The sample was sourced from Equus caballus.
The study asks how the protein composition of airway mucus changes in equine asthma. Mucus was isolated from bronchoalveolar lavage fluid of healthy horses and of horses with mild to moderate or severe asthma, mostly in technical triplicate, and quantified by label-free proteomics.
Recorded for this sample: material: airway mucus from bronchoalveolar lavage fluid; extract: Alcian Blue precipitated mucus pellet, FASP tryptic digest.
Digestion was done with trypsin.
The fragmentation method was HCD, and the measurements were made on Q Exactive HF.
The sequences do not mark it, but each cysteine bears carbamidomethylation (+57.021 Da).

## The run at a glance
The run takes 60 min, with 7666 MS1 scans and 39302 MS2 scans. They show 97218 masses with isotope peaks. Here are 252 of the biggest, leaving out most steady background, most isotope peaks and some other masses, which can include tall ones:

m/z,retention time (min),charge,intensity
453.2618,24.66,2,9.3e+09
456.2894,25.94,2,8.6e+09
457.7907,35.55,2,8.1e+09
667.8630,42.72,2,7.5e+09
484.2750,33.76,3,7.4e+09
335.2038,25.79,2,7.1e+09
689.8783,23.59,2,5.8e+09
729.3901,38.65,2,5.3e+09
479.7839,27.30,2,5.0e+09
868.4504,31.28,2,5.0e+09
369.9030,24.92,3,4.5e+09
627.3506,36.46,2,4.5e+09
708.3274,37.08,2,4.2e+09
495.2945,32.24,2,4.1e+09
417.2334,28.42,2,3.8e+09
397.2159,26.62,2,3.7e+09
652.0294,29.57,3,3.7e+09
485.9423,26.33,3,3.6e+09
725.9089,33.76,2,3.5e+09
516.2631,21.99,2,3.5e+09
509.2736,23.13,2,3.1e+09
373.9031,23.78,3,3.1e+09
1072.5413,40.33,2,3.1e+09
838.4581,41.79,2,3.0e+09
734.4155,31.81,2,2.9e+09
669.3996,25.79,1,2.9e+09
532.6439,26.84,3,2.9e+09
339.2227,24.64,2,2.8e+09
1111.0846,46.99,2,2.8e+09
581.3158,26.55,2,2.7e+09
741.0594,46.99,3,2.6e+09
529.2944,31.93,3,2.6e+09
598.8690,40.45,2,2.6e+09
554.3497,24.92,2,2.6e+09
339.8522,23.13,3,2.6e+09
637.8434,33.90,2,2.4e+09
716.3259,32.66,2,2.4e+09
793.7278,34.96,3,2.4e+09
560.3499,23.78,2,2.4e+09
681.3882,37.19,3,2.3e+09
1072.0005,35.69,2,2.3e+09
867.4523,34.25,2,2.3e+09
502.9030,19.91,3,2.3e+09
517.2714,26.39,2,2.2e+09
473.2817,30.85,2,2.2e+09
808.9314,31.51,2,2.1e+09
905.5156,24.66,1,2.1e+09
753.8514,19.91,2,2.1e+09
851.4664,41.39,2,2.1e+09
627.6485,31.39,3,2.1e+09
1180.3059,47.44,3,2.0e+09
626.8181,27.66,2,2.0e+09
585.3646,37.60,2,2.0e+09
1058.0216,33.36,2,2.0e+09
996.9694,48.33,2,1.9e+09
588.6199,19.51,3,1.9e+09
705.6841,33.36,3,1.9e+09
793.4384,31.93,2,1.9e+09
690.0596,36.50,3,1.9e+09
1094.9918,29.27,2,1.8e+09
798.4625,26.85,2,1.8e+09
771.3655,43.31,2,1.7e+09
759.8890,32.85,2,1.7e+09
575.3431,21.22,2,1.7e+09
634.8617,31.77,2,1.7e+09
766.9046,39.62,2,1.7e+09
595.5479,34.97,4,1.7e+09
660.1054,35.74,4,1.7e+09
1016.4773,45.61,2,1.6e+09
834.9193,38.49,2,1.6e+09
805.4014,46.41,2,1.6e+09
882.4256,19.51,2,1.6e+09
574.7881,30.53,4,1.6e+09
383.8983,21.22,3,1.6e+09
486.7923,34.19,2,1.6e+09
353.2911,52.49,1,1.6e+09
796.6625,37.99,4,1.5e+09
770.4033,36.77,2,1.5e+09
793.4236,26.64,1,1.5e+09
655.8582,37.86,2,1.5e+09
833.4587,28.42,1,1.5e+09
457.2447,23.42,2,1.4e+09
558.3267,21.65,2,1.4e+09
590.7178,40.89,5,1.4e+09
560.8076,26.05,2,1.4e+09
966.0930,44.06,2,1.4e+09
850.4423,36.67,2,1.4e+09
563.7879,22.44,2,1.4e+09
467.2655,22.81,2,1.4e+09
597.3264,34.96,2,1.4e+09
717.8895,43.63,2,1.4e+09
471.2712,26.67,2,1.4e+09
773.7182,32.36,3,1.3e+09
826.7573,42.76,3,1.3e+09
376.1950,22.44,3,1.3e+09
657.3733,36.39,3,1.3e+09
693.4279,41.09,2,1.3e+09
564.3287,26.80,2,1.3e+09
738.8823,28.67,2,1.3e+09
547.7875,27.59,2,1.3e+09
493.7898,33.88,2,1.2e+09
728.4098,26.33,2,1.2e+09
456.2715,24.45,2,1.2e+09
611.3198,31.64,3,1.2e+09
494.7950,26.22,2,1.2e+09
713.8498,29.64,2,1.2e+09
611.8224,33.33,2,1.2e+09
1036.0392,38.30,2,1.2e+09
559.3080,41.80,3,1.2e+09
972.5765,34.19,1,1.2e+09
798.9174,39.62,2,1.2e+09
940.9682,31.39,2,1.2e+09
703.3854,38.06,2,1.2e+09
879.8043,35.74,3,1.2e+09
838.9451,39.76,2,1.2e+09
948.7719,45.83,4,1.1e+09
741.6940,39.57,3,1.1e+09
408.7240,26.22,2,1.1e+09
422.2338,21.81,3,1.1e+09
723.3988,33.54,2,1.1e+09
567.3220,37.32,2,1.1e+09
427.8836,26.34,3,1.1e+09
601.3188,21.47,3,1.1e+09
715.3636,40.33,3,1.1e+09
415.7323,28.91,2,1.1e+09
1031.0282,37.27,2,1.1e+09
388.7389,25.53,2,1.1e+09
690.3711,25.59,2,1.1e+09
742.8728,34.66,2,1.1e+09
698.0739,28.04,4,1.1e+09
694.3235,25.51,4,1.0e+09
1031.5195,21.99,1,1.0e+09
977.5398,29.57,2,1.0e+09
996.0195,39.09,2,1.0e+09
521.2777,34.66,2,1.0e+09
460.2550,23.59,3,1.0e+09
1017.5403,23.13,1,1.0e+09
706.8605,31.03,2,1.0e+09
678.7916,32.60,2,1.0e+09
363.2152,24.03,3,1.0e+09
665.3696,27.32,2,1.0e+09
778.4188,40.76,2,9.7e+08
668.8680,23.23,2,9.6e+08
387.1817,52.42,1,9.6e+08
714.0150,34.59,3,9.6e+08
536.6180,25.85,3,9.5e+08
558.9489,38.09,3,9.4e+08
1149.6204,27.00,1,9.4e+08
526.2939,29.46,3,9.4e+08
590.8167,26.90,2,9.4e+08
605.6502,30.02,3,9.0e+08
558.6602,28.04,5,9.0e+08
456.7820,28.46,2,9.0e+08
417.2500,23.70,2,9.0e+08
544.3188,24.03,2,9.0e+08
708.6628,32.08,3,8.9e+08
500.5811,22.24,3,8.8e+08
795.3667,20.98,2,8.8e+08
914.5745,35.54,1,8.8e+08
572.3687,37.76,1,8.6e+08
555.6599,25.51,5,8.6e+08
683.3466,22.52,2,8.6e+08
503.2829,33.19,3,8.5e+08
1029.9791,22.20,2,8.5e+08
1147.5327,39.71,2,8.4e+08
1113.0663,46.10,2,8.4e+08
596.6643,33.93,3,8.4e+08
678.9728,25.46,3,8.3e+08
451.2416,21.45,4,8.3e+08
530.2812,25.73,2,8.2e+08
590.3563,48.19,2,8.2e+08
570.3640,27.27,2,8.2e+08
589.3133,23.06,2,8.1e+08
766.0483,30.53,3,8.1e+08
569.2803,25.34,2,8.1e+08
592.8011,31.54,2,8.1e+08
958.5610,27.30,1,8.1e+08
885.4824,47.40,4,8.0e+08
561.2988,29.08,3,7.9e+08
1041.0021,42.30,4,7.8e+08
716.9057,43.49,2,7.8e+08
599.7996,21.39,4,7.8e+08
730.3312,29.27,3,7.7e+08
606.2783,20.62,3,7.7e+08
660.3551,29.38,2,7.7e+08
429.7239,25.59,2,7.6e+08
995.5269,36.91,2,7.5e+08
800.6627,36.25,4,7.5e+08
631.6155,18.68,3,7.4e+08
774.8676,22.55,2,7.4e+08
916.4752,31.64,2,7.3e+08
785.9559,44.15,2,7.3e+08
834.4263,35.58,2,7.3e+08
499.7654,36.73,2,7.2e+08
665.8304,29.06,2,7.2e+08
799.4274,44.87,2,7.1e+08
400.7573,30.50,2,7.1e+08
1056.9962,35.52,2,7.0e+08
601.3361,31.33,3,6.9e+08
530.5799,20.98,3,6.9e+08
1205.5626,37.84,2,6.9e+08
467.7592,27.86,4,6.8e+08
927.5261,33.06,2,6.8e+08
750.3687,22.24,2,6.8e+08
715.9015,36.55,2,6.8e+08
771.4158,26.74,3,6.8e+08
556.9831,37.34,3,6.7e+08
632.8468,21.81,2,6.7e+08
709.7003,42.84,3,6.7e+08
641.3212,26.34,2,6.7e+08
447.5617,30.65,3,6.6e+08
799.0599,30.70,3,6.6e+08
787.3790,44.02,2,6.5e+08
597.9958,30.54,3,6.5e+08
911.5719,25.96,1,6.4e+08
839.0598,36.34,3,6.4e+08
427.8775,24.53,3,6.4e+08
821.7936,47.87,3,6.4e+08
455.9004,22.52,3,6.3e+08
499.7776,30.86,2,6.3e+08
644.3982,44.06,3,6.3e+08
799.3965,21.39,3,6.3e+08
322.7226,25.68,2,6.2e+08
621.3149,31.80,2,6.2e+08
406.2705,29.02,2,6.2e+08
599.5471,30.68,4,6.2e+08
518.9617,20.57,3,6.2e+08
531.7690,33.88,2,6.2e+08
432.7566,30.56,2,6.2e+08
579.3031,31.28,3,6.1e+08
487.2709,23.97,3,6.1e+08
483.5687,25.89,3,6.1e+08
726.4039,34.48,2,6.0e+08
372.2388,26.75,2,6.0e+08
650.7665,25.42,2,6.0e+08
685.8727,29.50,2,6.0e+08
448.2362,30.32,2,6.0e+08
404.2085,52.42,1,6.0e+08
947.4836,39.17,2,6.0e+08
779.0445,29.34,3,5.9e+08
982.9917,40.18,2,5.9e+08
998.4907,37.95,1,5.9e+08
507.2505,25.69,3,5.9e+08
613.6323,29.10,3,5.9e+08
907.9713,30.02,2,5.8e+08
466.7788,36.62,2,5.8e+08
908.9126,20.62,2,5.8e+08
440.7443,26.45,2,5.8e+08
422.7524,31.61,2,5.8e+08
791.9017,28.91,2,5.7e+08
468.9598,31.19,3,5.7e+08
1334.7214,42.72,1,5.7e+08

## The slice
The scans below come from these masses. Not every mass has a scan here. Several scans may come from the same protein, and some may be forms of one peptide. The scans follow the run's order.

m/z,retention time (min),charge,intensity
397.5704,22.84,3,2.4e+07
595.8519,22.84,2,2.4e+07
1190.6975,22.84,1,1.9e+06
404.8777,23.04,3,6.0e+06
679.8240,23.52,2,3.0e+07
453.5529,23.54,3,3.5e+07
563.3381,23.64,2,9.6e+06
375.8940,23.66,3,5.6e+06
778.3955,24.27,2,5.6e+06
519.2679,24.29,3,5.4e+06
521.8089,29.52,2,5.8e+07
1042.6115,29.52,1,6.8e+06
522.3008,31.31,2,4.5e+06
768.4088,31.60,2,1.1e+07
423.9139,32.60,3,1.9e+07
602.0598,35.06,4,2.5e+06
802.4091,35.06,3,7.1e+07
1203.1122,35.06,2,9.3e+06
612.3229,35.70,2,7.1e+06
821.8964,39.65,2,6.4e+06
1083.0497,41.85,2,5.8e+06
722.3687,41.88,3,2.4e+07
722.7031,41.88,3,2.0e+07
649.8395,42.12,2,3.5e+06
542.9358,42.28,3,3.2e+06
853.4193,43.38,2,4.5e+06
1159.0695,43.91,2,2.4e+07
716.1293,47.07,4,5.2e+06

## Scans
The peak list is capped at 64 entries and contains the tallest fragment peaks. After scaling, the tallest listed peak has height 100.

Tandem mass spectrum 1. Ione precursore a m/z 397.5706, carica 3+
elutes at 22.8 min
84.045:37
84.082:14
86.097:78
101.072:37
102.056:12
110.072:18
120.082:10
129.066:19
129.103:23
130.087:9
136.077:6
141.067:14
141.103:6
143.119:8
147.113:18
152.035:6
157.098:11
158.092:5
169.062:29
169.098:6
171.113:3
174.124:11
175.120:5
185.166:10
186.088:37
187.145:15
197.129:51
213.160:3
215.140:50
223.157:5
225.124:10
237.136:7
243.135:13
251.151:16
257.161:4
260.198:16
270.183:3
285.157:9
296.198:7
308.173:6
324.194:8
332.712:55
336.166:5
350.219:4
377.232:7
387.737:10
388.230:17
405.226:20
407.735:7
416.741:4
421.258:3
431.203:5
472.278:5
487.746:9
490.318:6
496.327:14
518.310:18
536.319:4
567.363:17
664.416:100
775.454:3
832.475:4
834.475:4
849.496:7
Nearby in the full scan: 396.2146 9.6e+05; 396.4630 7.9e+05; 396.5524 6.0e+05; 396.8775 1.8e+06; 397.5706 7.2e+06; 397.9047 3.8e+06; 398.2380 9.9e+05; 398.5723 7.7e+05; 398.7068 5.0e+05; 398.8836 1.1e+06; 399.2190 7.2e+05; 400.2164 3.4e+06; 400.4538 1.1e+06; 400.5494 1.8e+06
Identified fragments:
imm E-H2O: 84.045
imm K-NH3: 84.082
imm L/I: 86.097
imm Q: 101.072
a(1)+: 102.056
imm H: 110.072
y(1)-H2O+: 129.103
y(1)-NH3+: 130.087
int(PA-CO): 141.103
int(AV-CO): 143.119
y(1)+: 147.113
int(VG): 157.098
int(GQ-CO): 158.092
int(PA): 169.098
int(AV): 171.113
int(LV-CO): 185.166
int(GQ): 186.088
int(LV): 213.160
a(2)+: 215.140
int(HL-CO): 223.157
b(2)-H2O+: 225.124
int(VH): 237.136
b(2)+: 243.135
int(HL): 251.151
y(2)+: 260.198
int(LVG): 270.183
int(VGQ): 285.157
int(AVH): 308.173
b(3)-H2O+: 324.194
y(6)++: 332.712
int(VHL): 350.219
y(7)-NH3++: 388.230
int(PAVH): 405.226
y(8)-NH3++: 416.741
int(AVHL): 421.258
y(4)+: 496.327
int(PAVHL): 518.310
y(5)+: 567.363
y(6)+: 664.416
y(7)-NH3+: 775.454
y(8)-NH3+: 832.475
y(8)+: 849.496
Candidates:
  ELVGQPAVHLK, 99%
Protein: Calpain-1 catalytic subunit (CAPN1, A0A9L0T9Z7)

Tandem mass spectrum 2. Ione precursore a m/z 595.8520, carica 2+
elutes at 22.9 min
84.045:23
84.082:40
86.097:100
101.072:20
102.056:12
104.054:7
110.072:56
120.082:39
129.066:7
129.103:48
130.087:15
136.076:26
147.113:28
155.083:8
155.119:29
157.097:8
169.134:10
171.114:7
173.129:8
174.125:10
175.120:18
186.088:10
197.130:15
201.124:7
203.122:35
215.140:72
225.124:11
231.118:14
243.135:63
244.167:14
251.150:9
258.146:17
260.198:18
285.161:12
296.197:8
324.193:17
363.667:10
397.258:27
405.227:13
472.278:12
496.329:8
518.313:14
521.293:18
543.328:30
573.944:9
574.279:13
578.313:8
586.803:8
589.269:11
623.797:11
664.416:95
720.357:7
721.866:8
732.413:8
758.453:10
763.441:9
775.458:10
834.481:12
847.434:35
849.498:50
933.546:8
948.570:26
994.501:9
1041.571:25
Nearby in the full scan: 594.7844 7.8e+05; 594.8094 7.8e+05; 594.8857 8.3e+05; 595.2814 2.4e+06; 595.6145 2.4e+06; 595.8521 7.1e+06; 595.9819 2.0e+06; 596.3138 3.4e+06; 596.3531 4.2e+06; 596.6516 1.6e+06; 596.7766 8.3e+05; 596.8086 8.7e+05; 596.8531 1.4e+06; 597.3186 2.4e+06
The same neutral mass as scan 1, at another charge and at about the same time. The peaks in common include that scan's b(2)+, y(1)+, y(2)+, y(4)+, y(6)+ and y(8)+.
Identified fragments:
imm E-H2O: 84.045
imm K-NH3: 84.082
imm L/I: 86.097
imm Q: 101.072
a(1)+: 102.056
imm H: 110.072
y(1)-H2O+: 129.103
y(1)-NH3+: 130.087
y(1)+: 147.113
int(VG): 157.097
int(AV): 171.114
int(GQ): 186.088
a(2)+: 215.140
b(2)-H2O+: 225.124
b(2)+: 243.135
int(HL): 251.150
y(2)+: 260.198
b(3)-H2O+: 324.193
y(3)+: 397.258
int(PAVH): 405.227
y(4)+: 496.329
int(PAVHL): 518.313
y(6)+: 664.416
y(8)+: 849.498
y(9)+: 948.570
Candidates:
  ELVGQPAVHLK, 99%
Protein: Calpain-1 catalytic subunit (CAPN1, A0A9L0T9Z7)

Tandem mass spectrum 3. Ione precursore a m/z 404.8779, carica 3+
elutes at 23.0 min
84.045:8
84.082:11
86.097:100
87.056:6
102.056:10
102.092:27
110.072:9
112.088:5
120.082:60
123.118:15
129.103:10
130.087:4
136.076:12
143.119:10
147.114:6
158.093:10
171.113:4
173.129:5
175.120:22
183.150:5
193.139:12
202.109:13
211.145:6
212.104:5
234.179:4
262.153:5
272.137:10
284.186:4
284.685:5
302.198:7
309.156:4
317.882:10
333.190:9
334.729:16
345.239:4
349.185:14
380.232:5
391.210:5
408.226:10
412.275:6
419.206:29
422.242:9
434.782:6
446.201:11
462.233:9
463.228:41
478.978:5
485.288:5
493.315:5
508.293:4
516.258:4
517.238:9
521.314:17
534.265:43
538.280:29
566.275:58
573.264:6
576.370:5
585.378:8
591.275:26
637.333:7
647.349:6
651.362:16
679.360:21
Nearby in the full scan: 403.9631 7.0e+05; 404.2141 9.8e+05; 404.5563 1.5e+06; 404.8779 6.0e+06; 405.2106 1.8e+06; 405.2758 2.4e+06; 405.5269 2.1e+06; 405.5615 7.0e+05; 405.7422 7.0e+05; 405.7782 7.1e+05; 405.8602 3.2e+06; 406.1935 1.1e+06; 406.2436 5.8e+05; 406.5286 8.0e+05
Identified fragments:
imm L/I: 86.097
imm N: 87.056
imm R-NH3: 112.088
imm F: 120.082
y(1)-NH3+: 158.093
y(1)+: 175.120
y(2)+: 262.153
b(2)+: 272.137
y(3)+: 349.185
a(3)+: 391.210
b(3)+: 419.206
y(4)-NH3+: 446.201
y(4)+: 463.228
y(5)-H2O+: 516.258
y(5)-NH3+: 517.238
y(5)+: 534.265
a(4)+: 538.280
b(4)+: 566.275
y(6)+: 647.349
a(5)+: 651.362
b(5)+: 679.360
Candidates:
  RDFFLANSSR, 99%
Protein: Calpain-1 catalytic subunit (CAPN1, A0A9L0T9Z7)

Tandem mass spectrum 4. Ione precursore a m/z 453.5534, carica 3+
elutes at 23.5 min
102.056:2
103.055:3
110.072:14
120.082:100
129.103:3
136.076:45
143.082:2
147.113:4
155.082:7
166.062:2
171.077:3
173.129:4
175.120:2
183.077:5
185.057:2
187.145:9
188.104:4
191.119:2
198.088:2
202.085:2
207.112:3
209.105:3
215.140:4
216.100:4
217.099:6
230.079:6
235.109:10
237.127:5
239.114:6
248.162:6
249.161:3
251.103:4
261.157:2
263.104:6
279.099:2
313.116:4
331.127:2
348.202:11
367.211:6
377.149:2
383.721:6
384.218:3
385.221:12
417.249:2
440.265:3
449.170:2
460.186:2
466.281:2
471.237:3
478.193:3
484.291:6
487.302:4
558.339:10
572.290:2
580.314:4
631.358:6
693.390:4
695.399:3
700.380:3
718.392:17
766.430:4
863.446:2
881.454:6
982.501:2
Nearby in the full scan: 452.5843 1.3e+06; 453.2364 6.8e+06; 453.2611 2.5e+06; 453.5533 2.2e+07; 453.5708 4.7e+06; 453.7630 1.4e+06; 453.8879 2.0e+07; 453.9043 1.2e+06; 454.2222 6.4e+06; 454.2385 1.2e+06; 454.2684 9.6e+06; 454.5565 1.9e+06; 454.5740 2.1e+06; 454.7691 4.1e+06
Identified fragments:
imm H: 110.072
imm F: 120.082
y(1)-H2O+: 129.103
imm Y: 136.076
y(1)+: 147.113
int(NT-CO): 188.104
int(NT-H2O): 198.088
int(DN-CO): 202.085
int(NT): 216.100
int(DN): 230.079
a(2)+: 235.109
int(HT): 239.114
y(2)+: 248.162
int(YS): 251.103
b(2)+: 263.104
int(DNT-H2O): 313.116
int(DNT): 331.127
y(3)-H2O+: 367.211
b(3)+: 377.149
y(3)+: 385.221
b(4)-H2O+: 460.186
y(4)-H2O+: 466.281
int(SFVH): 471.237
b(4)+: 478.193
y(4)+: 484.291
y(5)+: 631.358
y(6)-H2O+: 700.380
y(6)+: 718.392
y(7)-H2O+: 863.446
y(7)+: 881.454
y(8)+: 982.501
Candidates:
  FDNTYSFVHTK, 99%
Protein: SEC14 like lipid binding 3 (SEC14L3, A0A3Q2KSD9)
Further peaks fit a co-eluting peptide: EADYIAHAAQLR [z=3] - y(1)+ 175.120, y(4)+ 487.302, y(5)+ 558.339, y(6)+ 695.399, y(7)+ 766.430

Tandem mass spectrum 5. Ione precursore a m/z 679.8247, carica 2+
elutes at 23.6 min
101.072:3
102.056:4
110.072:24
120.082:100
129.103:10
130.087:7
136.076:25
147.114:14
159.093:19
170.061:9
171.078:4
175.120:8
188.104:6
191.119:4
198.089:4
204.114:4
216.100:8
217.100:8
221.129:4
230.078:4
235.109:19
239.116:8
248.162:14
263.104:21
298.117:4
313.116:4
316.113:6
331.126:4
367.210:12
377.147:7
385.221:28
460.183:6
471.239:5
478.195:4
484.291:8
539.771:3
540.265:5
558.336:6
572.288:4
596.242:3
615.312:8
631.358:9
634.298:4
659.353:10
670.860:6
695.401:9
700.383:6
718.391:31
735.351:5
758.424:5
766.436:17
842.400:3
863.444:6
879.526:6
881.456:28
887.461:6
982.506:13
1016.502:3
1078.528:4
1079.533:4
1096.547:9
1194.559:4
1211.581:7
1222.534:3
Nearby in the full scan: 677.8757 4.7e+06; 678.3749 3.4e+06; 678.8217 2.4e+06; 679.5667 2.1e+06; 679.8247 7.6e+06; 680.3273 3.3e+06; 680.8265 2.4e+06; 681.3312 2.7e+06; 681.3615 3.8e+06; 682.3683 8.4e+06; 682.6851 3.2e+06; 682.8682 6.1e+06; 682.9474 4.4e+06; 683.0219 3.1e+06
Same neutral mass as scan 4, at another charge and at about the same time. The peaks in common include that scan's y(1)+, y(2)+, y(3)+, y(4)+, y(5)+, y(6)+, y(7)+ and y(8)+.
Identified fragments:
imm H: 110.072
imm F: 120.082
y(1)-H2O+: 129.103
y(1)-NH3+: 130.087
imm Y: 136.076
y(1)+: 147.114
int(NT-CO): 188.104
int(NT-H2O): 198.089
int(NT): 216.100
int(DN): 230.078
a(2)+: 235.109
int(HT): 239.116
y(2)+: 248.162
b(2)+: 263.104
int(DNT-H2O): 313.116
int(DNT): 331.126
y(3)-H2O+: 367.210
b(3)+: 377.147
y(3)+: 385.221
b(4)-H2O+: 460.183
int(SFVH): 471.239
b(4)+: 478.195
y(4)+: 484.291
y(9)-H2O++: 539.771
y(9)-NH3++: 540.265
y(5)+: 631.358
y(6)-H2O+: 700.383
y(6)+: 718.391
y(7)-H2O+: 863.444
y(7)+: 881.456
y(8)+: 982.506
y(9)-H2O+: 1078.528
y(9)-H2O+ 13C: 1079.533
y(9)+: 1096.547
y(10)-NH3+: 1194.559
y(10)+: 1211.581
Candidates:
  FDNTYSFVHTK, 99%
Protein: SEC14 like lipid binding 3 (SEC14L3, A0A3Q2KSD9)

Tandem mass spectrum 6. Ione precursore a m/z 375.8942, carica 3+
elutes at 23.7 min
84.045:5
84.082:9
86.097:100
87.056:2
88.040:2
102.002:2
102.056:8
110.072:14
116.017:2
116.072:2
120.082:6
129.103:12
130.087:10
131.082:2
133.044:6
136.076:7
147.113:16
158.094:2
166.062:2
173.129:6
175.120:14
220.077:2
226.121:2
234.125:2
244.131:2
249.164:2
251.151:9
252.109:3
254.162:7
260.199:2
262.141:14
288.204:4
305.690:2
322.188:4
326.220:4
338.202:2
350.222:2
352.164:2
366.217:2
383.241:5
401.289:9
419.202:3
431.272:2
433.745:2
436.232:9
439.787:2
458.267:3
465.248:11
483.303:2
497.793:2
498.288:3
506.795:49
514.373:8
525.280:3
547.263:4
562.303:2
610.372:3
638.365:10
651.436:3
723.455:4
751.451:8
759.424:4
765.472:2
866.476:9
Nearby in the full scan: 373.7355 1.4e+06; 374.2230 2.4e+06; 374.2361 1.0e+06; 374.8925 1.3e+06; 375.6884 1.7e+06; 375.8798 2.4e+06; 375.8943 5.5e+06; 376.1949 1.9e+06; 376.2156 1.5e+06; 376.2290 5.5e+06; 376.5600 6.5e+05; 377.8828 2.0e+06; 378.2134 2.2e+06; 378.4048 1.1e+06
Identified fragments:
imm K-NH3: 84.082
imm L/I: 86.097
imm D: 88.040
y(1)-H2O+: 129.103
y(1)-NH3+: 130.087
y(1)+: 147.113
b(3)-H2O++: 175.120
y(2)-H2O+: 244.131
int(PR): 254.162
y(2)+: 262.141
y(9)+++: 338.202
b(3)-NH3+: 350.222
y(8)++: 458.267
y(9)-H2O++: 497.793
y(9)++: 506.795
int(PRPSS): 525.280
a(6)+: 610.372
b(6)+: 638.365
a(7)+: 723.455
b(7)+: 751.451
y(7)+: 759.424
Candidates:
  LPRPSSLLDK, 99%
Protein: FERM domain containing kindlin 3 (FERMT3, A0A5F5PTW4)

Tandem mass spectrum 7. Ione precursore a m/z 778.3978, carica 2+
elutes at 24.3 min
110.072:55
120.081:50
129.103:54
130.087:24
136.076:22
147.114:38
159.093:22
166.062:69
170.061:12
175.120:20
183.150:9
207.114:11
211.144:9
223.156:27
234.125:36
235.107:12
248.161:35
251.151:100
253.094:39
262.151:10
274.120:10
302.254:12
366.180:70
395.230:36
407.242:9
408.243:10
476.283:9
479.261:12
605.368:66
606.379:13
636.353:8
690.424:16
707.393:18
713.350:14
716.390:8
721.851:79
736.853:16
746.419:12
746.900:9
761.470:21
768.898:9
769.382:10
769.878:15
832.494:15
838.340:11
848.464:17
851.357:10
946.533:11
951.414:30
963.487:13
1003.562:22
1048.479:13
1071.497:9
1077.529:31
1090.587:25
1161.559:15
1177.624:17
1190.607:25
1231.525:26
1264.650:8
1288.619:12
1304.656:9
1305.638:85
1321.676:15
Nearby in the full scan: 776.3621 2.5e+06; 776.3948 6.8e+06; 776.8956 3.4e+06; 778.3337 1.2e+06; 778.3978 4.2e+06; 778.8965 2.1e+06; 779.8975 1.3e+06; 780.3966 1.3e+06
Identified fragments:
imm H: 110.072
imm F: 120.081
y(1)-H2O+: 129.103
y(1)-NH3+: 130.087
y(1)+: 147.114
int(PI-CO): 183.150
int(PI): 211.144
a(2)+: 223.156
y(2)+: 248.161
b(2)+: 251.151
int(HD): 253.094
b(3)+: 366.180
y(3)+: 395.230
b(4)+: 479.261
y(5)+: 605.368
y(12)++: 721.851
precursor-H2O++: 769.382
precursor-NH3++: 769.878
y(7)+: 848.464
b(8)+: 951.414
y(8)+: 963.487
b(9)+: 1048.479
y(9)+: 1077.529
b(10)+: 1161.559
y(10)+: 1190.607
y(11)-NH3+: 1288.619
y(11)+: 1305.638
Candidates:
  IHDINDNEPIFTK, 99%
Protein: Cadherin-6 (CDH6, F6X200)

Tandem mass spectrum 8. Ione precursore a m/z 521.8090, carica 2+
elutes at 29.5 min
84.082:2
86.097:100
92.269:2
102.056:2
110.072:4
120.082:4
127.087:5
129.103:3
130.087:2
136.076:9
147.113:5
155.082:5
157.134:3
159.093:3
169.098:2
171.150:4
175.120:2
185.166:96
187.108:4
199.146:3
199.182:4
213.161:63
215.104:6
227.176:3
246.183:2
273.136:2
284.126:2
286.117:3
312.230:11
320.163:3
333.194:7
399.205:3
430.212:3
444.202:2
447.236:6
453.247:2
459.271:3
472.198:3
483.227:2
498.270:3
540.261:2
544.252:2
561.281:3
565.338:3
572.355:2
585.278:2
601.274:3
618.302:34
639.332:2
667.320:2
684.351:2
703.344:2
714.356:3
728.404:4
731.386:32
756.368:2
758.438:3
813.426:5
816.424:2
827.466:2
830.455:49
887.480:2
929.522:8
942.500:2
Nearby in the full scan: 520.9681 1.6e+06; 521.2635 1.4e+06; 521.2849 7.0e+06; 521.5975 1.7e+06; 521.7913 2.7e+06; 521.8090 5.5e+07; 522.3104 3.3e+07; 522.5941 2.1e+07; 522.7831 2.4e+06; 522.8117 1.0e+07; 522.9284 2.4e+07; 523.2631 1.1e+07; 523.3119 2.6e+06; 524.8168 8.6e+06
Identified fragments:
imm K-NH3: 84.082
imm L/I: 86.097
y(1)-H2O+: 129.103
y(1)-NH3+: 130.087
y(1)+: 147.113
imm W: 159.093
int(VV-CO): 171.150
a(2)+: 185.166
int(VV): 199.146
b(2)+: 213.161
int(GNN): 286.117
b(3)+: 312.230
y(2)+: 333.194
y(3)-NH3+: 430.212
y(3)+: 447.236
int(GNNW): 472.198
y(4)-NH3+: 544.252
y(4)+: 561.281
y(5)-NH3+: 601.274
y(5)+: 618.302
y(6)-NH3+: 714.356
y(6)+: 731.386
y(7)-NH3+: 813.426
y(7)+: 830.455
y(8)+: 929.522
Candidates:
  IVVLGNNWK, 99%
Protein: SEC14 like lipid binding 3 (SEC14L3, A0A3Q2KSD9)
Further peaks fit a co-eluting peptide: VDVYGYVVK [z=2] - b(2)+ 215.104, y(2)+ 246.183, y(5)+ 565.338, y(6)+ 728.404, y(7)+ 827.466, y(8)+ 942.500

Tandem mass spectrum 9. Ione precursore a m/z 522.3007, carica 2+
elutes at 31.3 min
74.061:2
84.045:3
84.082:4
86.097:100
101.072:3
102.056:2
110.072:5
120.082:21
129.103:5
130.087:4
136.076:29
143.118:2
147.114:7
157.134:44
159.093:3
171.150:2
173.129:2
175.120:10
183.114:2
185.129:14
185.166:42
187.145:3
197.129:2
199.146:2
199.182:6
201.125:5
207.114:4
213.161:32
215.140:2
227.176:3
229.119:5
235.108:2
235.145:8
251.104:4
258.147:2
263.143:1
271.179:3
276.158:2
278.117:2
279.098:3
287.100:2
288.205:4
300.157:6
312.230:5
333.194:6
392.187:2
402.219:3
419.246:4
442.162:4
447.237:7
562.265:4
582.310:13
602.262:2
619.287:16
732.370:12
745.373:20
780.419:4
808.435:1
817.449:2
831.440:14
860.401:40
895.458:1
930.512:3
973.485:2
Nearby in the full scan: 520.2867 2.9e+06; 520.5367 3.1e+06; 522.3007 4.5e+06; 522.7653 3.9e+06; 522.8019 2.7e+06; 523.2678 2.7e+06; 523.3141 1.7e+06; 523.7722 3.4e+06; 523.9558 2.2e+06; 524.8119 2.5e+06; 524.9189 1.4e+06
Against scan 8, this peptide measures about 0.98 Da heavier. Recurring here: that scan's b(2)+, b(3)+, y(1)+, y(2)+ and y(3)+. Moved by the same mass: scan 8's y(4)+ to 562.265, y(5)+ to 619.287, y(6)+ to 732.370, y(7)+ to 831.440, y(8)+ to 930.512.
Identified fragments:
imm K-NH3: 84.082
imm L/I: 86.097
y(1)-H2O+: 129.103
y(1)-NH3+: 130.087
y(1)+: 147.114
imm W: 159.093
int(VV-CO): 171.150
a(2)+: 185.166
int(VV): 199.146
b(2)+: 213.161
int(GN[Deamidated]N): 287.100
b(3)+: 312.230
y(2)+: 333.194
y(3)+: 447.237
y(4)+: 562.265
y(5)-NH3+: 602.262
y(5)+: 619.287
y(6)+: 732.370
y(7)+: 831.440
y(8)+: 930.512
Candidates:
  IVVLGN[Deamidated]NWK, 95%
Protein: SEC14 like lipid binding 3 (SEC14L3, A0A3Q2KSD9)

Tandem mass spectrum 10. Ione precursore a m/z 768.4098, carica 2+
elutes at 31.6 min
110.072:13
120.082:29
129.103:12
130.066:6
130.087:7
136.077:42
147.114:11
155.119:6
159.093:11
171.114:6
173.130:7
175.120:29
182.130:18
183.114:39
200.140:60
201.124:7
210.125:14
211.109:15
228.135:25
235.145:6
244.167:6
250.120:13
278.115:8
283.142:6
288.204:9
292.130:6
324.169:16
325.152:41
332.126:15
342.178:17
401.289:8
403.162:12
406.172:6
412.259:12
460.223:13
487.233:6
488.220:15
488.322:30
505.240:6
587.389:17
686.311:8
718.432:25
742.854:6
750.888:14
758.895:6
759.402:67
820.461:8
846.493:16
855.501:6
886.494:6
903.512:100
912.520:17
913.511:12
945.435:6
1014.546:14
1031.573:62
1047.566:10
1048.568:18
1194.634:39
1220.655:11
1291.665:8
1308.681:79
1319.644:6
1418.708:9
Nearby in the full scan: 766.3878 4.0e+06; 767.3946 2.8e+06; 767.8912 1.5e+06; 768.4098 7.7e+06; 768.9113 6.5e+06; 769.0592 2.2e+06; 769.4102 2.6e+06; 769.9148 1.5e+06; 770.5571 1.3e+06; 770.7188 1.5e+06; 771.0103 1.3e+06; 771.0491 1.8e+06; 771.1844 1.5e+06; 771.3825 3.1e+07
Identified fragments:
imm Y: 136.077
int(SL-CO): 173.130
y(1)+: 175.120
int(SL-H2O): 183.114
a(2)+: 200.140
int(SL): 201.124
b(2)-H2O+: 210.125
b(2)-NH3+: 211.109
b(2)+: 228.135
int(NY-CO): 250.120
int(NY): 278.115
y(2)+: 288.204
int(YQ): 292.130
b(3)-H2O+: 324.169
b(3)-NH3+: 325.152
b(3)+: 342.178
y(3)+: 401.289
int(NYQ): 406.172
b(4)-H2O+: 487.233
b(4)-NH3+: 488.220
y(4)+: 488.322
b(4)+: 505.240
y(5)+: 587.389
y(6)+: 718.432
precursor-H2O++: 759.402
y(7)+: 846.493
y(8)-NH3+: 886.494
y(8)+: 903.512
y(9)-NH3+: 1014.546
y(9)+: 1031.573
y(10)+: 1194.634
y(11)+: 1308.681
Candidates:
  QVNYQGQMVSLIR, 99%
Protein: Calpain-1 catalytic subunit (CAPN1, A0A9L0T9Z7)

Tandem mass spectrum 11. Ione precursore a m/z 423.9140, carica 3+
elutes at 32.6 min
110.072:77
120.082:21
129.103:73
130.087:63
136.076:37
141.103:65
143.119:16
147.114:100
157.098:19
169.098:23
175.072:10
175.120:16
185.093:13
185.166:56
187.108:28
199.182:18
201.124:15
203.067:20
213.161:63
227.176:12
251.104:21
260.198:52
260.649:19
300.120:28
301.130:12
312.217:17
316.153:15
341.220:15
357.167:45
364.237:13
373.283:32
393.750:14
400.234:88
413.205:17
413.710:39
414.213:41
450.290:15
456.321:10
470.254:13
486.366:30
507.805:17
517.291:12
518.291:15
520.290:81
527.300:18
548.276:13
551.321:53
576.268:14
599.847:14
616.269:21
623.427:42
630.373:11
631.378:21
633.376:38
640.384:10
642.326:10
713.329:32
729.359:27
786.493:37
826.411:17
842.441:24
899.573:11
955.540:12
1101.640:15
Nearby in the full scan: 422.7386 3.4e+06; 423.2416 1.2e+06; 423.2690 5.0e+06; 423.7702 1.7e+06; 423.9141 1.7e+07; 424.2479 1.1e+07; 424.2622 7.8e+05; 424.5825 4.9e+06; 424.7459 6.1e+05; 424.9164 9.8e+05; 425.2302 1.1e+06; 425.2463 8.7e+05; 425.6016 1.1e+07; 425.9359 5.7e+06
Identified fragments:
imm H: 110.072
y(1)-H2O+: 129.103
y(1)-NH3+: 130.087
imm Y: 136.076
a(2)+: 141.103
y(1)+: 147.114
b(2)+: 169.098
y(2)+: 260.198
int(PSD): 300.120
y(5)++: 312.217
int(SDL): 316.153
int(HII): 364.237
y(3)+: 373.283
y(6)++: 393.750
y(10)+++: 400.234
int(PSDL): 413.205
int(LYH): 414.213
y(7)++: 450.290
y(4)+: 486.366
y(8)++: 507.805
int(LYHI): 527.300
y(9)++: 551.321
int(PSDLY): 576.268
y(10)++: 599.847
y(5)+: 623.427
int(PSDLYH): 713.329
y(6)+: 786.493
y(7)+: 899.573
y(9)+: 1101.640
Candidates:
  APSDLYHIILK, 99%
Protein: Calpain-1 catalytic subunit (CAPN1, A0A9L0T9Z7)

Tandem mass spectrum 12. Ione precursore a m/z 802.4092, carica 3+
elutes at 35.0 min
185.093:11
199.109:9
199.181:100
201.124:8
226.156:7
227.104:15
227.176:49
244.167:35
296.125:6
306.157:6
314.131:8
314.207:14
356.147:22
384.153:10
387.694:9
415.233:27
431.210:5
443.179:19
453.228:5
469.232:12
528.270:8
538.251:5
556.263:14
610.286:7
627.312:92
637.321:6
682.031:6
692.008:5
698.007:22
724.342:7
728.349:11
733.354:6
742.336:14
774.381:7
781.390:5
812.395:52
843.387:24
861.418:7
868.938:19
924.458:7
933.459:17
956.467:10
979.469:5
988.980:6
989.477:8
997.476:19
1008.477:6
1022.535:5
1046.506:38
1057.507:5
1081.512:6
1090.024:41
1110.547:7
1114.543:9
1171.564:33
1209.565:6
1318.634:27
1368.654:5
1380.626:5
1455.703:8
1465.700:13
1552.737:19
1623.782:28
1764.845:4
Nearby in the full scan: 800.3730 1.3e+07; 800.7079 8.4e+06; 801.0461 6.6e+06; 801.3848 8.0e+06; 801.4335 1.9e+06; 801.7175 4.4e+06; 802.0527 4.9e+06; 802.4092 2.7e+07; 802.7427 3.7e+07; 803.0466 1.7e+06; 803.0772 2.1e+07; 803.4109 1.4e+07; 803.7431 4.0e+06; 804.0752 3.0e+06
Identified fragments:
int(SP): 185.093
int(PE-CO): 199.109
a(2)+: 199.181
int(IS): 201.124
y(2)-H2O+: 226.156
int(PE): 227.104
b(2)+: 227.176
y(2)+: 244.167
int(PAH): 306.157
b(3)+: 314.207
int(PEE): 356.147
int(PDGN): 384.153
y(4)+: 415.233
int(SPEE): 443.179
int(PAHF): 453.228
int(PEEL): 469.232
y(6)-NH3+: 610.286
y(6)+: 627.312
int(PEELPA): 637.321
y(20)+++: 698.007
y(14)++: 728.349
y(7)+: 742.336
y(16)++: 812.395
y(8)+: 843.387
y(17)++: 868.938
y(18)-H2O++: 924.458
y(18)++: 933.459
y(9)+: 956.467
y(19)-H2O++: 988.980
y(19)-H2O++ 13C: 989.477
y(20)++: 1046.506
y(21)++: 1090.024
y(11)+: 1114.543
y(12)+: 1171.564
y(13)+: 1318.634
y(14)+: 1455.703
y(16)+: 1623.782
Candidates:
  LISPEELPAHFGGTLTDPDGNPK, 99%
Protein: SEC14 like lipid binding 3 (SEC14L3, A0A3Q2KSD9)

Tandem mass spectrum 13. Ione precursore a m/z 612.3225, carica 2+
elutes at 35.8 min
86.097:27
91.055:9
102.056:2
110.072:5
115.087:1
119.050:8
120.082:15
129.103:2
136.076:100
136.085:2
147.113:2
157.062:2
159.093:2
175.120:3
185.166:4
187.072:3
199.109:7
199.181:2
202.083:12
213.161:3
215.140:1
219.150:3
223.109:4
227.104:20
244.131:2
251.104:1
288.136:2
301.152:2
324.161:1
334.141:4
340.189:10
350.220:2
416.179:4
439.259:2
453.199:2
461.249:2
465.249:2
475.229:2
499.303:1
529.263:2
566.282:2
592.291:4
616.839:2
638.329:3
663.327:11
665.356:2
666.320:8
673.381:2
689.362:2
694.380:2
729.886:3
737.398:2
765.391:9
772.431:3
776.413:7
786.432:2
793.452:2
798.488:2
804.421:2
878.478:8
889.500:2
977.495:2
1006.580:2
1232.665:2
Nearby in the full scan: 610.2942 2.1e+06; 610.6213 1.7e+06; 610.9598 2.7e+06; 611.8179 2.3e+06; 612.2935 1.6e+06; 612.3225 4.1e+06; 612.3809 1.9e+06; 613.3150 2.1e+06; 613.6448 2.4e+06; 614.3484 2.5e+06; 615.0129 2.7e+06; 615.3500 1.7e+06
Identified fragments:
imm L/I: 86.097
a(1)+: 102.056
imm F: 120.082
y(1)+: 175.120
b(2)+: 187.072
y(5)-NH3++: 288.136
b(3)+: 334.141
y(4)+: 461.249
y(5)+: 592.291
y(6)+: 663.327
y(7)+: 776.413
y(8)+: 889.500
Candidates:
  EGFLLAMTQGR as its M+1 isotope, 90%
Protein: N-acetyl-D-glucosamine kinase (NAGK, A0A9L0R9Y8)

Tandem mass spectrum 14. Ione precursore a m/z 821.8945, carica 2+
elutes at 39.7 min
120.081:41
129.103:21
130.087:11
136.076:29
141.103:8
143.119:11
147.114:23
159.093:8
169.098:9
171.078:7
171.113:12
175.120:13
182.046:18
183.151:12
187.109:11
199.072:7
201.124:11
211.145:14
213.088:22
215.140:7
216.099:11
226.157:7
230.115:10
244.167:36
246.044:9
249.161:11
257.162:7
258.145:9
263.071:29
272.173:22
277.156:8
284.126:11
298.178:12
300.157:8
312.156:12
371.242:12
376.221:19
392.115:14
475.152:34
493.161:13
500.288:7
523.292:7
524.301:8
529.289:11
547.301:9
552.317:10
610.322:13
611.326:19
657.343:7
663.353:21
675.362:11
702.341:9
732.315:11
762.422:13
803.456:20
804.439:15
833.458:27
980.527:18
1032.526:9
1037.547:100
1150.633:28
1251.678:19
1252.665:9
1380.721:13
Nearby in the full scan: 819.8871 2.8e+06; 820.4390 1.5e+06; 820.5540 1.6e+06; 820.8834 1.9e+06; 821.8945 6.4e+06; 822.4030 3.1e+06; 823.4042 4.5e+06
Identified fragments:
imm F: 120.081
imm Y: 136.076
int(IG-CO): 143.119
int(IG): 171.113
y(1)+: 175.120
b(2)-CH4SO+: 199.072
int(TI): 215.140
b(2)+: 263.071
y(2)+: 272.173
y(3)+: 371.242
b(3)+: 392.115
b(4)-H2O+: 475.152
b(4)+: 493.161
y(4)+: 500.288
y(5)+: 663.353
y(6)+: 762.422
y(7)+: 833.458
y(8)+: 980.527
y(9)+: 1037.547
y(10)+: 1150.633
y(11)+: 1251.678
y(12)+: 1380.721
Candidates:
  DM[Oxidation]ETIGFAVYEVPR, 99%
Protein: Calpain-1 catalytic subunit (CAPN1, A0A9L0T9Z7)

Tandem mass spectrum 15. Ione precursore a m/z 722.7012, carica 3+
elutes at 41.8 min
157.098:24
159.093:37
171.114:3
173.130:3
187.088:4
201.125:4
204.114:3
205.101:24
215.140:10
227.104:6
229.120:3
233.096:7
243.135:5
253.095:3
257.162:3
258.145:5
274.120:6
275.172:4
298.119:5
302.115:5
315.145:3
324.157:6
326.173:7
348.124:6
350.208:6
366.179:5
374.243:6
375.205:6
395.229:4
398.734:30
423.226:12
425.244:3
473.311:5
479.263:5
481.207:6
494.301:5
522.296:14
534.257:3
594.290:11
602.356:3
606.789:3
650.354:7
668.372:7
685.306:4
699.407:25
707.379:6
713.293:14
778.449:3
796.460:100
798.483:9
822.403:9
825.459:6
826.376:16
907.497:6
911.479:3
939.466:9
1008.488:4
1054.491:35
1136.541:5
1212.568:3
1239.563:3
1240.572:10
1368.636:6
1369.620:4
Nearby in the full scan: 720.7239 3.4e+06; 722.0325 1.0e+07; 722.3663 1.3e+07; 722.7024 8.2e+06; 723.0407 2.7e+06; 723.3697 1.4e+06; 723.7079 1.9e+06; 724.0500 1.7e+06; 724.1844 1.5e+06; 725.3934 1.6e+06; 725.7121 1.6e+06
Identified fragments:
imm W: 159.093
int(DI-CO): 201.125
a(2)+: 205.101
int(PE): 227.104
int(DI): 229.120
b(2)+: 233.096
int(DH): 253.095
y(2)-H2O+: 257.162
y(2)-NH3+: 258.145
int(DW-CO): 274.120
y(2)+: 275.172
int(DW): 302.115
int(WQ): 315.145
int(PPE): 324.157
int(PEV): 326.173
b(3)+: 348.124
y(6)++: 350.208
int(IDH): 366.179
y(3)+: 374.243
y(7)++: 398.734
int(PPEV): 423.226
int(PEVV): 425.244
y(4)+: 473.311
int(IDHI): 479.263
int(DIDH): 481.207
int(PPEVV): 522.296
y(5)+: 602.356
int(PPEVVQ): 650.354
y(6)+: 699.407
b(6)+: 713.293
y(7)-H2O+: 778.449
y(7)+: 796.460
b(7)+: 826.376
y(8)-NH3+: 907.497
b(8)+: 939.466
b(9)+: 1054.491
b(10)+: 1240.572
b(11)+: 1368.636
Candidates:
  TMDIDHILDWQPPEVVQK as its M+2 isotope, 98%
Protein: SEC14 like lipid binding 3 (SEC14L3, A0A3Q2KSD9)

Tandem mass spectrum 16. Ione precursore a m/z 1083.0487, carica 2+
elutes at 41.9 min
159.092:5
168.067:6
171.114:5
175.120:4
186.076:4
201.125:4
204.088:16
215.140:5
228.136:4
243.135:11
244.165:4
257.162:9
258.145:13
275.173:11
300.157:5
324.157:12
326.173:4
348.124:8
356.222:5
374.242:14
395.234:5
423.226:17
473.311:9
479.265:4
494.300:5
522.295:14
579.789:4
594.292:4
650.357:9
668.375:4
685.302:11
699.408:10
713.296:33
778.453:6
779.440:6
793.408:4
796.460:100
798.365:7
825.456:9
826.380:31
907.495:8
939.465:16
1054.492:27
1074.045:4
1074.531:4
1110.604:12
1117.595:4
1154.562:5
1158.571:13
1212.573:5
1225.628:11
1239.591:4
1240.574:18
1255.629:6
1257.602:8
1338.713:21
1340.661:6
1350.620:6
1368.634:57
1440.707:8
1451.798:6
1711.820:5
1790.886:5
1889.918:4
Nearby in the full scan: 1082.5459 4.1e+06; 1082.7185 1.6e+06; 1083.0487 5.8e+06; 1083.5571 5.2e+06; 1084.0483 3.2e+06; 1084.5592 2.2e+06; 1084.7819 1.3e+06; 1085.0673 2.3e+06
Identified fragments:
imm W: 159.092
int(VQ): 228.136
y(2)-H2O+: 257.162
y(2)-NH3+: 258.145
y(2)+: 275.173
int(PPE): 324.157
int(PEV): 326.173
b(3)+: 348.124
y(3)+: 374.242
int(PPEV): 423.226
y(4)+: 473.311
int(IDHI): 479.265
int(PPEVV): 522.295
int(PPEVVQ): 650.357
a(6)+: 685.302
y(6)+: 699.408
b(6)+: 713.296
y(7)-H2O+: 778.453
y(7)-NH3+: 779.440
y(7)+: 796.460
b(7)+: 826.380
y(8)-NH3+: 907.495
b(8)+: 939.465
b(9)+: 1054.492
y(9)+: 1110.604
a(10)+: 1212.573
y(10)+: 1225.628
b(10)+: 1240.574
y(11)+: 1338.713
b(11)-H2O+: 1350.620
b(11)+: 1368.634
y(12)+: 1451.798
b(16)+: 1889.918
Candidates:
  TMDIDHILDWQPPEVVQK as its M+1 isotope, 99%
Protein: SEC14 like lipid binding 3 (SEC14L3, A0A3Q2KSD9)

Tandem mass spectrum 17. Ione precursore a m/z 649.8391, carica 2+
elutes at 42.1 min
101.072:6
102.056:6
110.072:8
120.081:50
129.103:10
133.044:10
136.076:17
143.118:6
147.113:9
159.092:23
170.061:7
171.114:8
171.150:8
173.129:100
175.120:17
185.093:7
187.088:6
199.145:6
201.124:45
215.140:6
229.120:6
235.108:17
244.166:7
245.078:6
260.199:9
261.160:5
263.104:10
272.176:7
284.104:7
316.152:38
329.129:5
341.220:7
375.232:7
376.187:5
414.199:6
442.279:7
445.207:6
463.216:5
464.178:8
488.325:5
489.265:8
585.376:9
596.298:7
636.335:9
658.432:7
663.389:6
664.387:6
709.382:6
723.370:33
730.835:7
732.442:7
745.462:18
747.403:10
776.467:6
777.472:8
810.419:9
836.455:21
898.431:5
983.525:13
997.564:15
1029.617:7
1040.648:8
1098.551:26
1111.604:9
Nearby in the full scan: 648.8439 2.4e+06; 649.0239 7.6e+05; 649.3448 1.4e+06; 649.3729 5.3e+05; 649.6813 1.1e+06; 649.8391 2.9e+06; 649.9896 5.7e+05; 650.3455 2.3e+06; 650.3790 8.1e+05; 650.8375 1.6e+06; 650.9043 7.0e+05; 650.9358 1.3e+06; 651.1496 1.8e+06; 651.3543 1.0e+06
Identified fragments:
imm F: 120.081
y(1)-H2O+: 129.103
y(1)+: 147.113
a(2)+: 173.129
b(2)+: 201.124
int(LD): 229.120
int(SF): 235.108
y(2)+: 260.199
int(FL): 261.160
int(DF): 263.104
b(3)+: 316.152
int(LDF): 376.187
b(4)-H2O+: 445.207
b(4)+: 463.216
int(SFND): 464.178
y(4)+: 489.265
y(5)+: 636.335
y(6)+: 723.370
y(7)+: 836.455
y(8)+: 983.525
y(9)+: 1098.551
Candidates:
  SLDFLSFNDLK, 99%
Protein: N-acetylneuraminate lyase (NPL, A0A3Q2HF67)

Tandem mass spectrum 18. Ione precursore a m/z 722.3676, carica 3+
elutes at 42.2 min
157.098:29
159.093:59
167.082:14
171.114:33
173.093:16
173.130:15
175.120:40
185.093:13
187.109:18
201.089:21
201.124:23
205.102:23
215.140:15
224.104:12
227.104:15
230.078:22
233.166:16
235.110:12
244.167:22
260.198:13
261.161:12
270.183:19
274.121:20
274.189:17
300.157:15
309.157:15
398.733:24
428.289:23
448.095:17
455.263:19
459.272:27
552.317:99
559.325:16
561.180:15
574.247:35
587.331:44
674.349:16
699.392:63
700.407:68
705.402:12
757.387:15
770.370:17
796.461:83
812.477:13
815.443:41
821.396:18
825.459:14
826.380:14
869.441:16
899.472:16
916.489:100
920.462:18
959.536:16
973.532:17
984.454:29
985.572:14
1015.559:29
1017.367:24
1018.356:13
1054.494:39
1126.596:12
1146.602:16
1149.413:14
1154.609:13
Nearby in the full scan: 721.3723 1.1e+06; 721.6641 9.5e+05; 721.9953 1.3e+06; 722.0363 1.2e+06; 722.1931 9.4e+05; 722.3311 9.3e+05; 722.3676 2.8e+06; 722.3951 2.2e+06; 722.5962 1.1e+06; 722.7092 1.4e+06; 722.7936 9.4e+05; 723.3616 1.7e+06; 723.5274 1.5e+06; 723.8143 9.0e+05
Identified fragments:
imm W: 159.093
a(2)+: 205.102
y(7)++: 398.733
y(7)+: 796.461
b(7)+: 826.380
b(9)+: 1054.494
Candidates:
  TMDIDHILDWQPPEVVQK as its M+1 isotope, 35%
Protein: SEC14 like lipid binding 3 (SEC14L3, A0A3Q2KSD9), if the peptide is right

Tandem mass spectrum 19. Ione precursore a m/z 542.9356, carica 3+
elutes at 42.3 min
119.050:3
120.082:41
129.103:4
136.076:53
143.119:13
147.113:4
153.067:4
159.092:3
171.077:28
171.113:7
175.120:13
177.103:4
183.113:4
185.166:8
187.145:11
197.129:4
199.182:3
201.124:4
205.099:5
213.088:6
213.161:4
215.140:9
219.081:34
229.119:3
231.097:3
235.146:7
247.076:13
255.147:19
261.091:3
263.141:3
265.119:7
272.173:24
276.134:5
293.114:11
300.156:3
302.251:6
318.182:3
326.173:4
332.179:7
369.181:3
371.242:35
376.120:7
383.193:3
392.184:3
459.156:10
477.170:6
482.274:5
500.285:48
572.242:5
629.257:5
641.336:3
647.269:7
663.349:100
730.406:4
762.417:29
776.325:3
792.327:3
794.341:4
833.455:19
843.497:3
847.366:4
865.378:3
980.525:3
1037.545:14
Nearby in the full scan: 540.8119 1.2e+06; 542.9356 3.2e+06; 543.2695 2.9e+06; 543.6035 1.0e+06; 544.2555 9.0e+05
Relative to scan 14, this peptide measures about 15.99 Da lighter. Shared peaks include that scan's y(2)+, y(3)+, y(4)+, y(5)+, y(6)+, y(7)+, y(8)+ and y(9)+. Moved by the same mass: that scan's b(2)+ to 247.076, b(3)+ to 376.120, b(4)+ to 477.170.
Identified fragments:
imm F: 120.082
imm Y: 136.076
int(IG-CO): 143.119
int(IG): 171.113
y(1)+: 175.120
int(GF-CO): 177.103
int(TI-CO): 187.145
int(VP): 197.129
int(EV-CO): 201.124
int(GF): 205.099
int(ET-H2O): 213.088
int(TI): 215.140
a(2)+: 219.081
int(EV): 229.119
int(ET): 231.097
int(VY-CO): 235.146
b(2)+: 247.076
y(2)-NH3+: 255.147
int(ME): 261.091
int(VY): 263.141
int(YE-CO): 265.119
y(2)+: 272.173
int(GFA): 276.134
int(YE): 293.114
int(IGF): 318.182
int(EVP): 326.173
y(5)++: 332.179
y(3)+: 371.242
b(3)+: 376.120
int(VYE): 392.184
b(4)-H2O+: 459.156
b(4)+: 477.170
y(4)-H2O+: 482.274
y(4)+: 500.285
b(5)-H2O+: 572.242
b(6)-H2O+: 629.257
b(6)+: 647.269
y(5)+: 663.349
y(6)+: 762.417
b(7)-H2O+: 776.325
b(7)+: 794.341
y(7)+: 833.455
b(8)-H2O+: 847.366
b(8)+: 865.378
y(8)+: 980.525
y(9)+: 1037.545
Candidates:
  DMETIGFAVYEVPR, 99%
Protein: Calpain-1 catalytic subunit (CAPN1, A0A9L0T9Z7)

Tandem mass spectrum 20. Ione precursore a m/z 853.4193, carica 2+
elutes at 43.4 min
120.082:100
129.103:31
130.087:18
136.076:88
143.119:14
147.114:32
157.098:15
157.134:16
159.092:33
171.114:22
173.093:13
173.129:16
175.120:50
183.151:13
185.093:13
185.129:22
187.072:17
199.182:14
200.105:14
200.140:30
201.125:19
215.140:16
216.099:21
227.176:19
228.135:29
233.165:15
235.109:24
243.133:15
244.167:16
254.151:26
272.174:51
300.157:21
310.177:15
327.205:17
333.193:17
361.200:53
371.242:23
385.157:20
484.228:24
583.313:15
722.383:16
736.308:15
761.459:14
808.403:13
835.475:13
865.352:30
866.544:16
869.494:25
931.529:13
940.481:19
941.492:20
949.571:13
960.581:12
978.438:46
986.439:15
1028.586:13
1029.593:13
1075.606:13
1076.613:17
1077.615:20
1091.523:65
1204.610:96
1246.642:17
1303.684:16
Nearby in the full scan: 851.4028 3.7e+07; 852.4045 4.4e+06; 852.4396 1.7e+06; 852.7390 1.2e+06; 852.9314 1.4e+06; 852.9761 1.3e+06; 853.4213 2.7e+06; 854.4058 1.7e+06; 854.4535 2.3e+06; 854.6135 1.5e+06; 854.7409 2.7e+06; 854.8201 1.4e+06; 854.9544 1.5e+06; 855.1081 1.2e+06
Identified fragments: no assignments
Candidates: no peptide assigned

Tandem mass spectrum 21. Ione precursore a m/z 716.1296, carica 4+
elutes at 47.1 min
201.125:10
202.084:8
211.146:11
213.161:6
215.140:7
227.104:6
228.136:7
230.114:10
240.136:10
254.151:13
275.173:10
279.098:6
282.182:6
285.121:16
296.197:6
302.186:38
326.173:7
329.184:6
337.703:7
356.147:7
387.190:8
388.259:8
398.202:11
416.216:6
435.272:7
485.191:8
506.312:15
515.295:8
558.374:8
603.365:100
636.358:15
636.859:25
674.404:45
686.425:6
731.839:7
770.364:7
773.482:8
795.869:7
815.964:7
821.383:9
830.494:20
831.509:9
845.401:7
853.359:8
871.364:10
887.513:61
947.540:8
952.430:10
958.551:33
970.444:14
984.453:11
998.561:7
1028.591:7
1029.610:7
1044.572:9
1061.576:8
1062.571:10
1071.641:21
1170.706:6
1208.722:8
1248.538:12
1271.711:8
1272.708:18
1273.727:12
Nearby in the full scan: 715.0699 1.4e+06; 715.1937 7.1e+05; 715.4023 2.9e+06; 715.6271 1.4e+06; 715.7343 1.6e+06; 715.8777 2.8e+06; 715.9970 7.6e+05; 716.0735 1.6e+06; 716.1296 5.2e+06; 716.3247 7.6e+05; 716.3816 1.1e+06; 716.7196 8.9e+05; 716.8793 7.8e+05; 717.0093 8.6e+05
Identified fragments:
int(VL): 213.161
int(LT): 215.140
int(EP): 227.104
int(QV): 228.136
int(TQ): 230.114
b(2)-H2O+: 240.136
int(YD): 279.098
int(PAL): 282.182
y(5)++: 302.186
int(TQV): 329.184
y(6)++: 337.703
int(EPE): 356.147
b(3)+: 387.190
y(3)+: 435.272
int(EPEE): 485.191
y(4)+: 506.312
y(5)+: 603.365
y(6)+: 674.404
b(12)++: 731.839
y(7)+: 773.482
b(13)++: 795.869
y(8)+: 830.494
b(14)++: 845.401
b(7)-H2O+: 853.359
b(7)+: 871.364
y(9)+: 887.513
b(8)-H2O+: 952.430
y(10)+: 958.551
b(8)+: 970.444
y(11)+: 1071.641
y(12)+: 1170.706
b(10)+: 1248.538
Candidates:
  EKEPEEEVYDLTQVVLAGGVAPALFR as its M+2 isotope, 99%
Protein: FERM domain containing kindlin 3 (FERMT3, A0A5F5PTW4)

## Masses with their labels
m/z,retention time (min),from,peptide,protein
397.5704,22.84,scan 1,ELVGQPAVHLK,CAPN1
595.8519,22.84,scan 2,ELVGQPAVHLK,CAPN1
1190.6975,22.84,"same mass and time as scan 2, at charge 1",ELVGQPAVHLK,CAPN1
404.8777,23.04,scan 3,RDFFLANSSR,CAPN1
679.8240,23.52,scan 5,FDNTYSFVHTK,SEC14L3
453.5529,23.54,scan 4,FDNTYSFVHTK,SEC14L3
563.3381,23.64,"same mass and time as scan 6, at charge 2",LPRPSSLLDK,FERMT3
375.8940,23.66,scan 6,LPRPSSLLDK,FERMT3
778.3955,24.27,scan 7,IHDINDNEPIFTK,CDH6
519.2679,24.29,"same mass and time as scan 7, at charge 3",IHDINDNEPIFTK,CDH6
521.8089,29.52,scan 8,IVVLGNNWK,SEC14L3
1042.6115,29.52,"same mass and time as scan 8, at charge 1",IVVLGNNWK,SEC14L3
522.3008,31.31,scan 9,IVVLGN[Deamidated]NWK,SEC14L3
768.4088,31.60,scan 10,QVNYQGQMVSLIR,CAPN1
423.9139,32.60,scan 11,APSDLYHIILK,CAPN1
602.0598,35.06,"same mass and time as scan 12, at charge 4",LISPEELPAHFGGTLTDPDGNPK,SEC14L3
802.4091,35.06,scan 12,LISPEELPAHFGGTLTDPDGNPK,SEC14L3
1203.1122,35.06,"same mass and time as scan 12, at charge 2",LISPEELPAHFGGTLTDPDGNPK,SEC14L3
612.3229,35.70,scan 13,EGFLLAMTQGR as its M+1 isotope,NAGK
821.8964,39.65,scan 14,DM[Oxidation]ETIGFAVYEVPR,CAPN1
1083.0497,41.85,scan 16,TMDIDHILDWQPPEVVQK as its M+1 isotope,SEC14L3
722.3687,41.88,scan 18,TMDIDHILDWQPPEVVQK as its M+1 isotope (only a guess),"SEC14L3, if the peptide is right"
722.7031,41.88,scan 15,TMDIDHILDWQPPEVVQK as its M+2 isotope,SEC14L3
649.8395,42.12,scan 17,SLDFLSFNDLK,NPL
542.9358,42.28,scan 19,DMETIGFAVYEVPR,CAPN1
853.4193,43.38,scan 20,unassigned,-
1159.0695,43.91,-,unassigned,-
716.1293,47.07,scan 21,EKEPEEEVYDLTQVVLAGGVAPALFR as its M+2 isotope,FERMT3

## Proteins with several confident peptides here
- Scans 1, 2, 3, 10, 11, 14 and 19: 5 peptides of Calpain-1 catalytic subunit (CAPN1, A0A9L0T9Z7). These scans cover residues 244-254, 295-307 and 452-486 of its 729 residues.
- Scans 4, 5, 8, 9, 12, 15 and 16: 4 peptides of SEC14 like lipid binding 3 (SEC14L3, A0A3Q2KSD9). These scans cover residues 65-82, 185-193, 199-221 and 333-343 of its 368 residues. Scan 18 may belong here too.
- Scans 6 and 21: 2 peptides of FERM domain containing kindlin 3 (FERMT3, A0A5F5PTW4). These scans cover residues 154-179 and 213-222 of its 663 residues.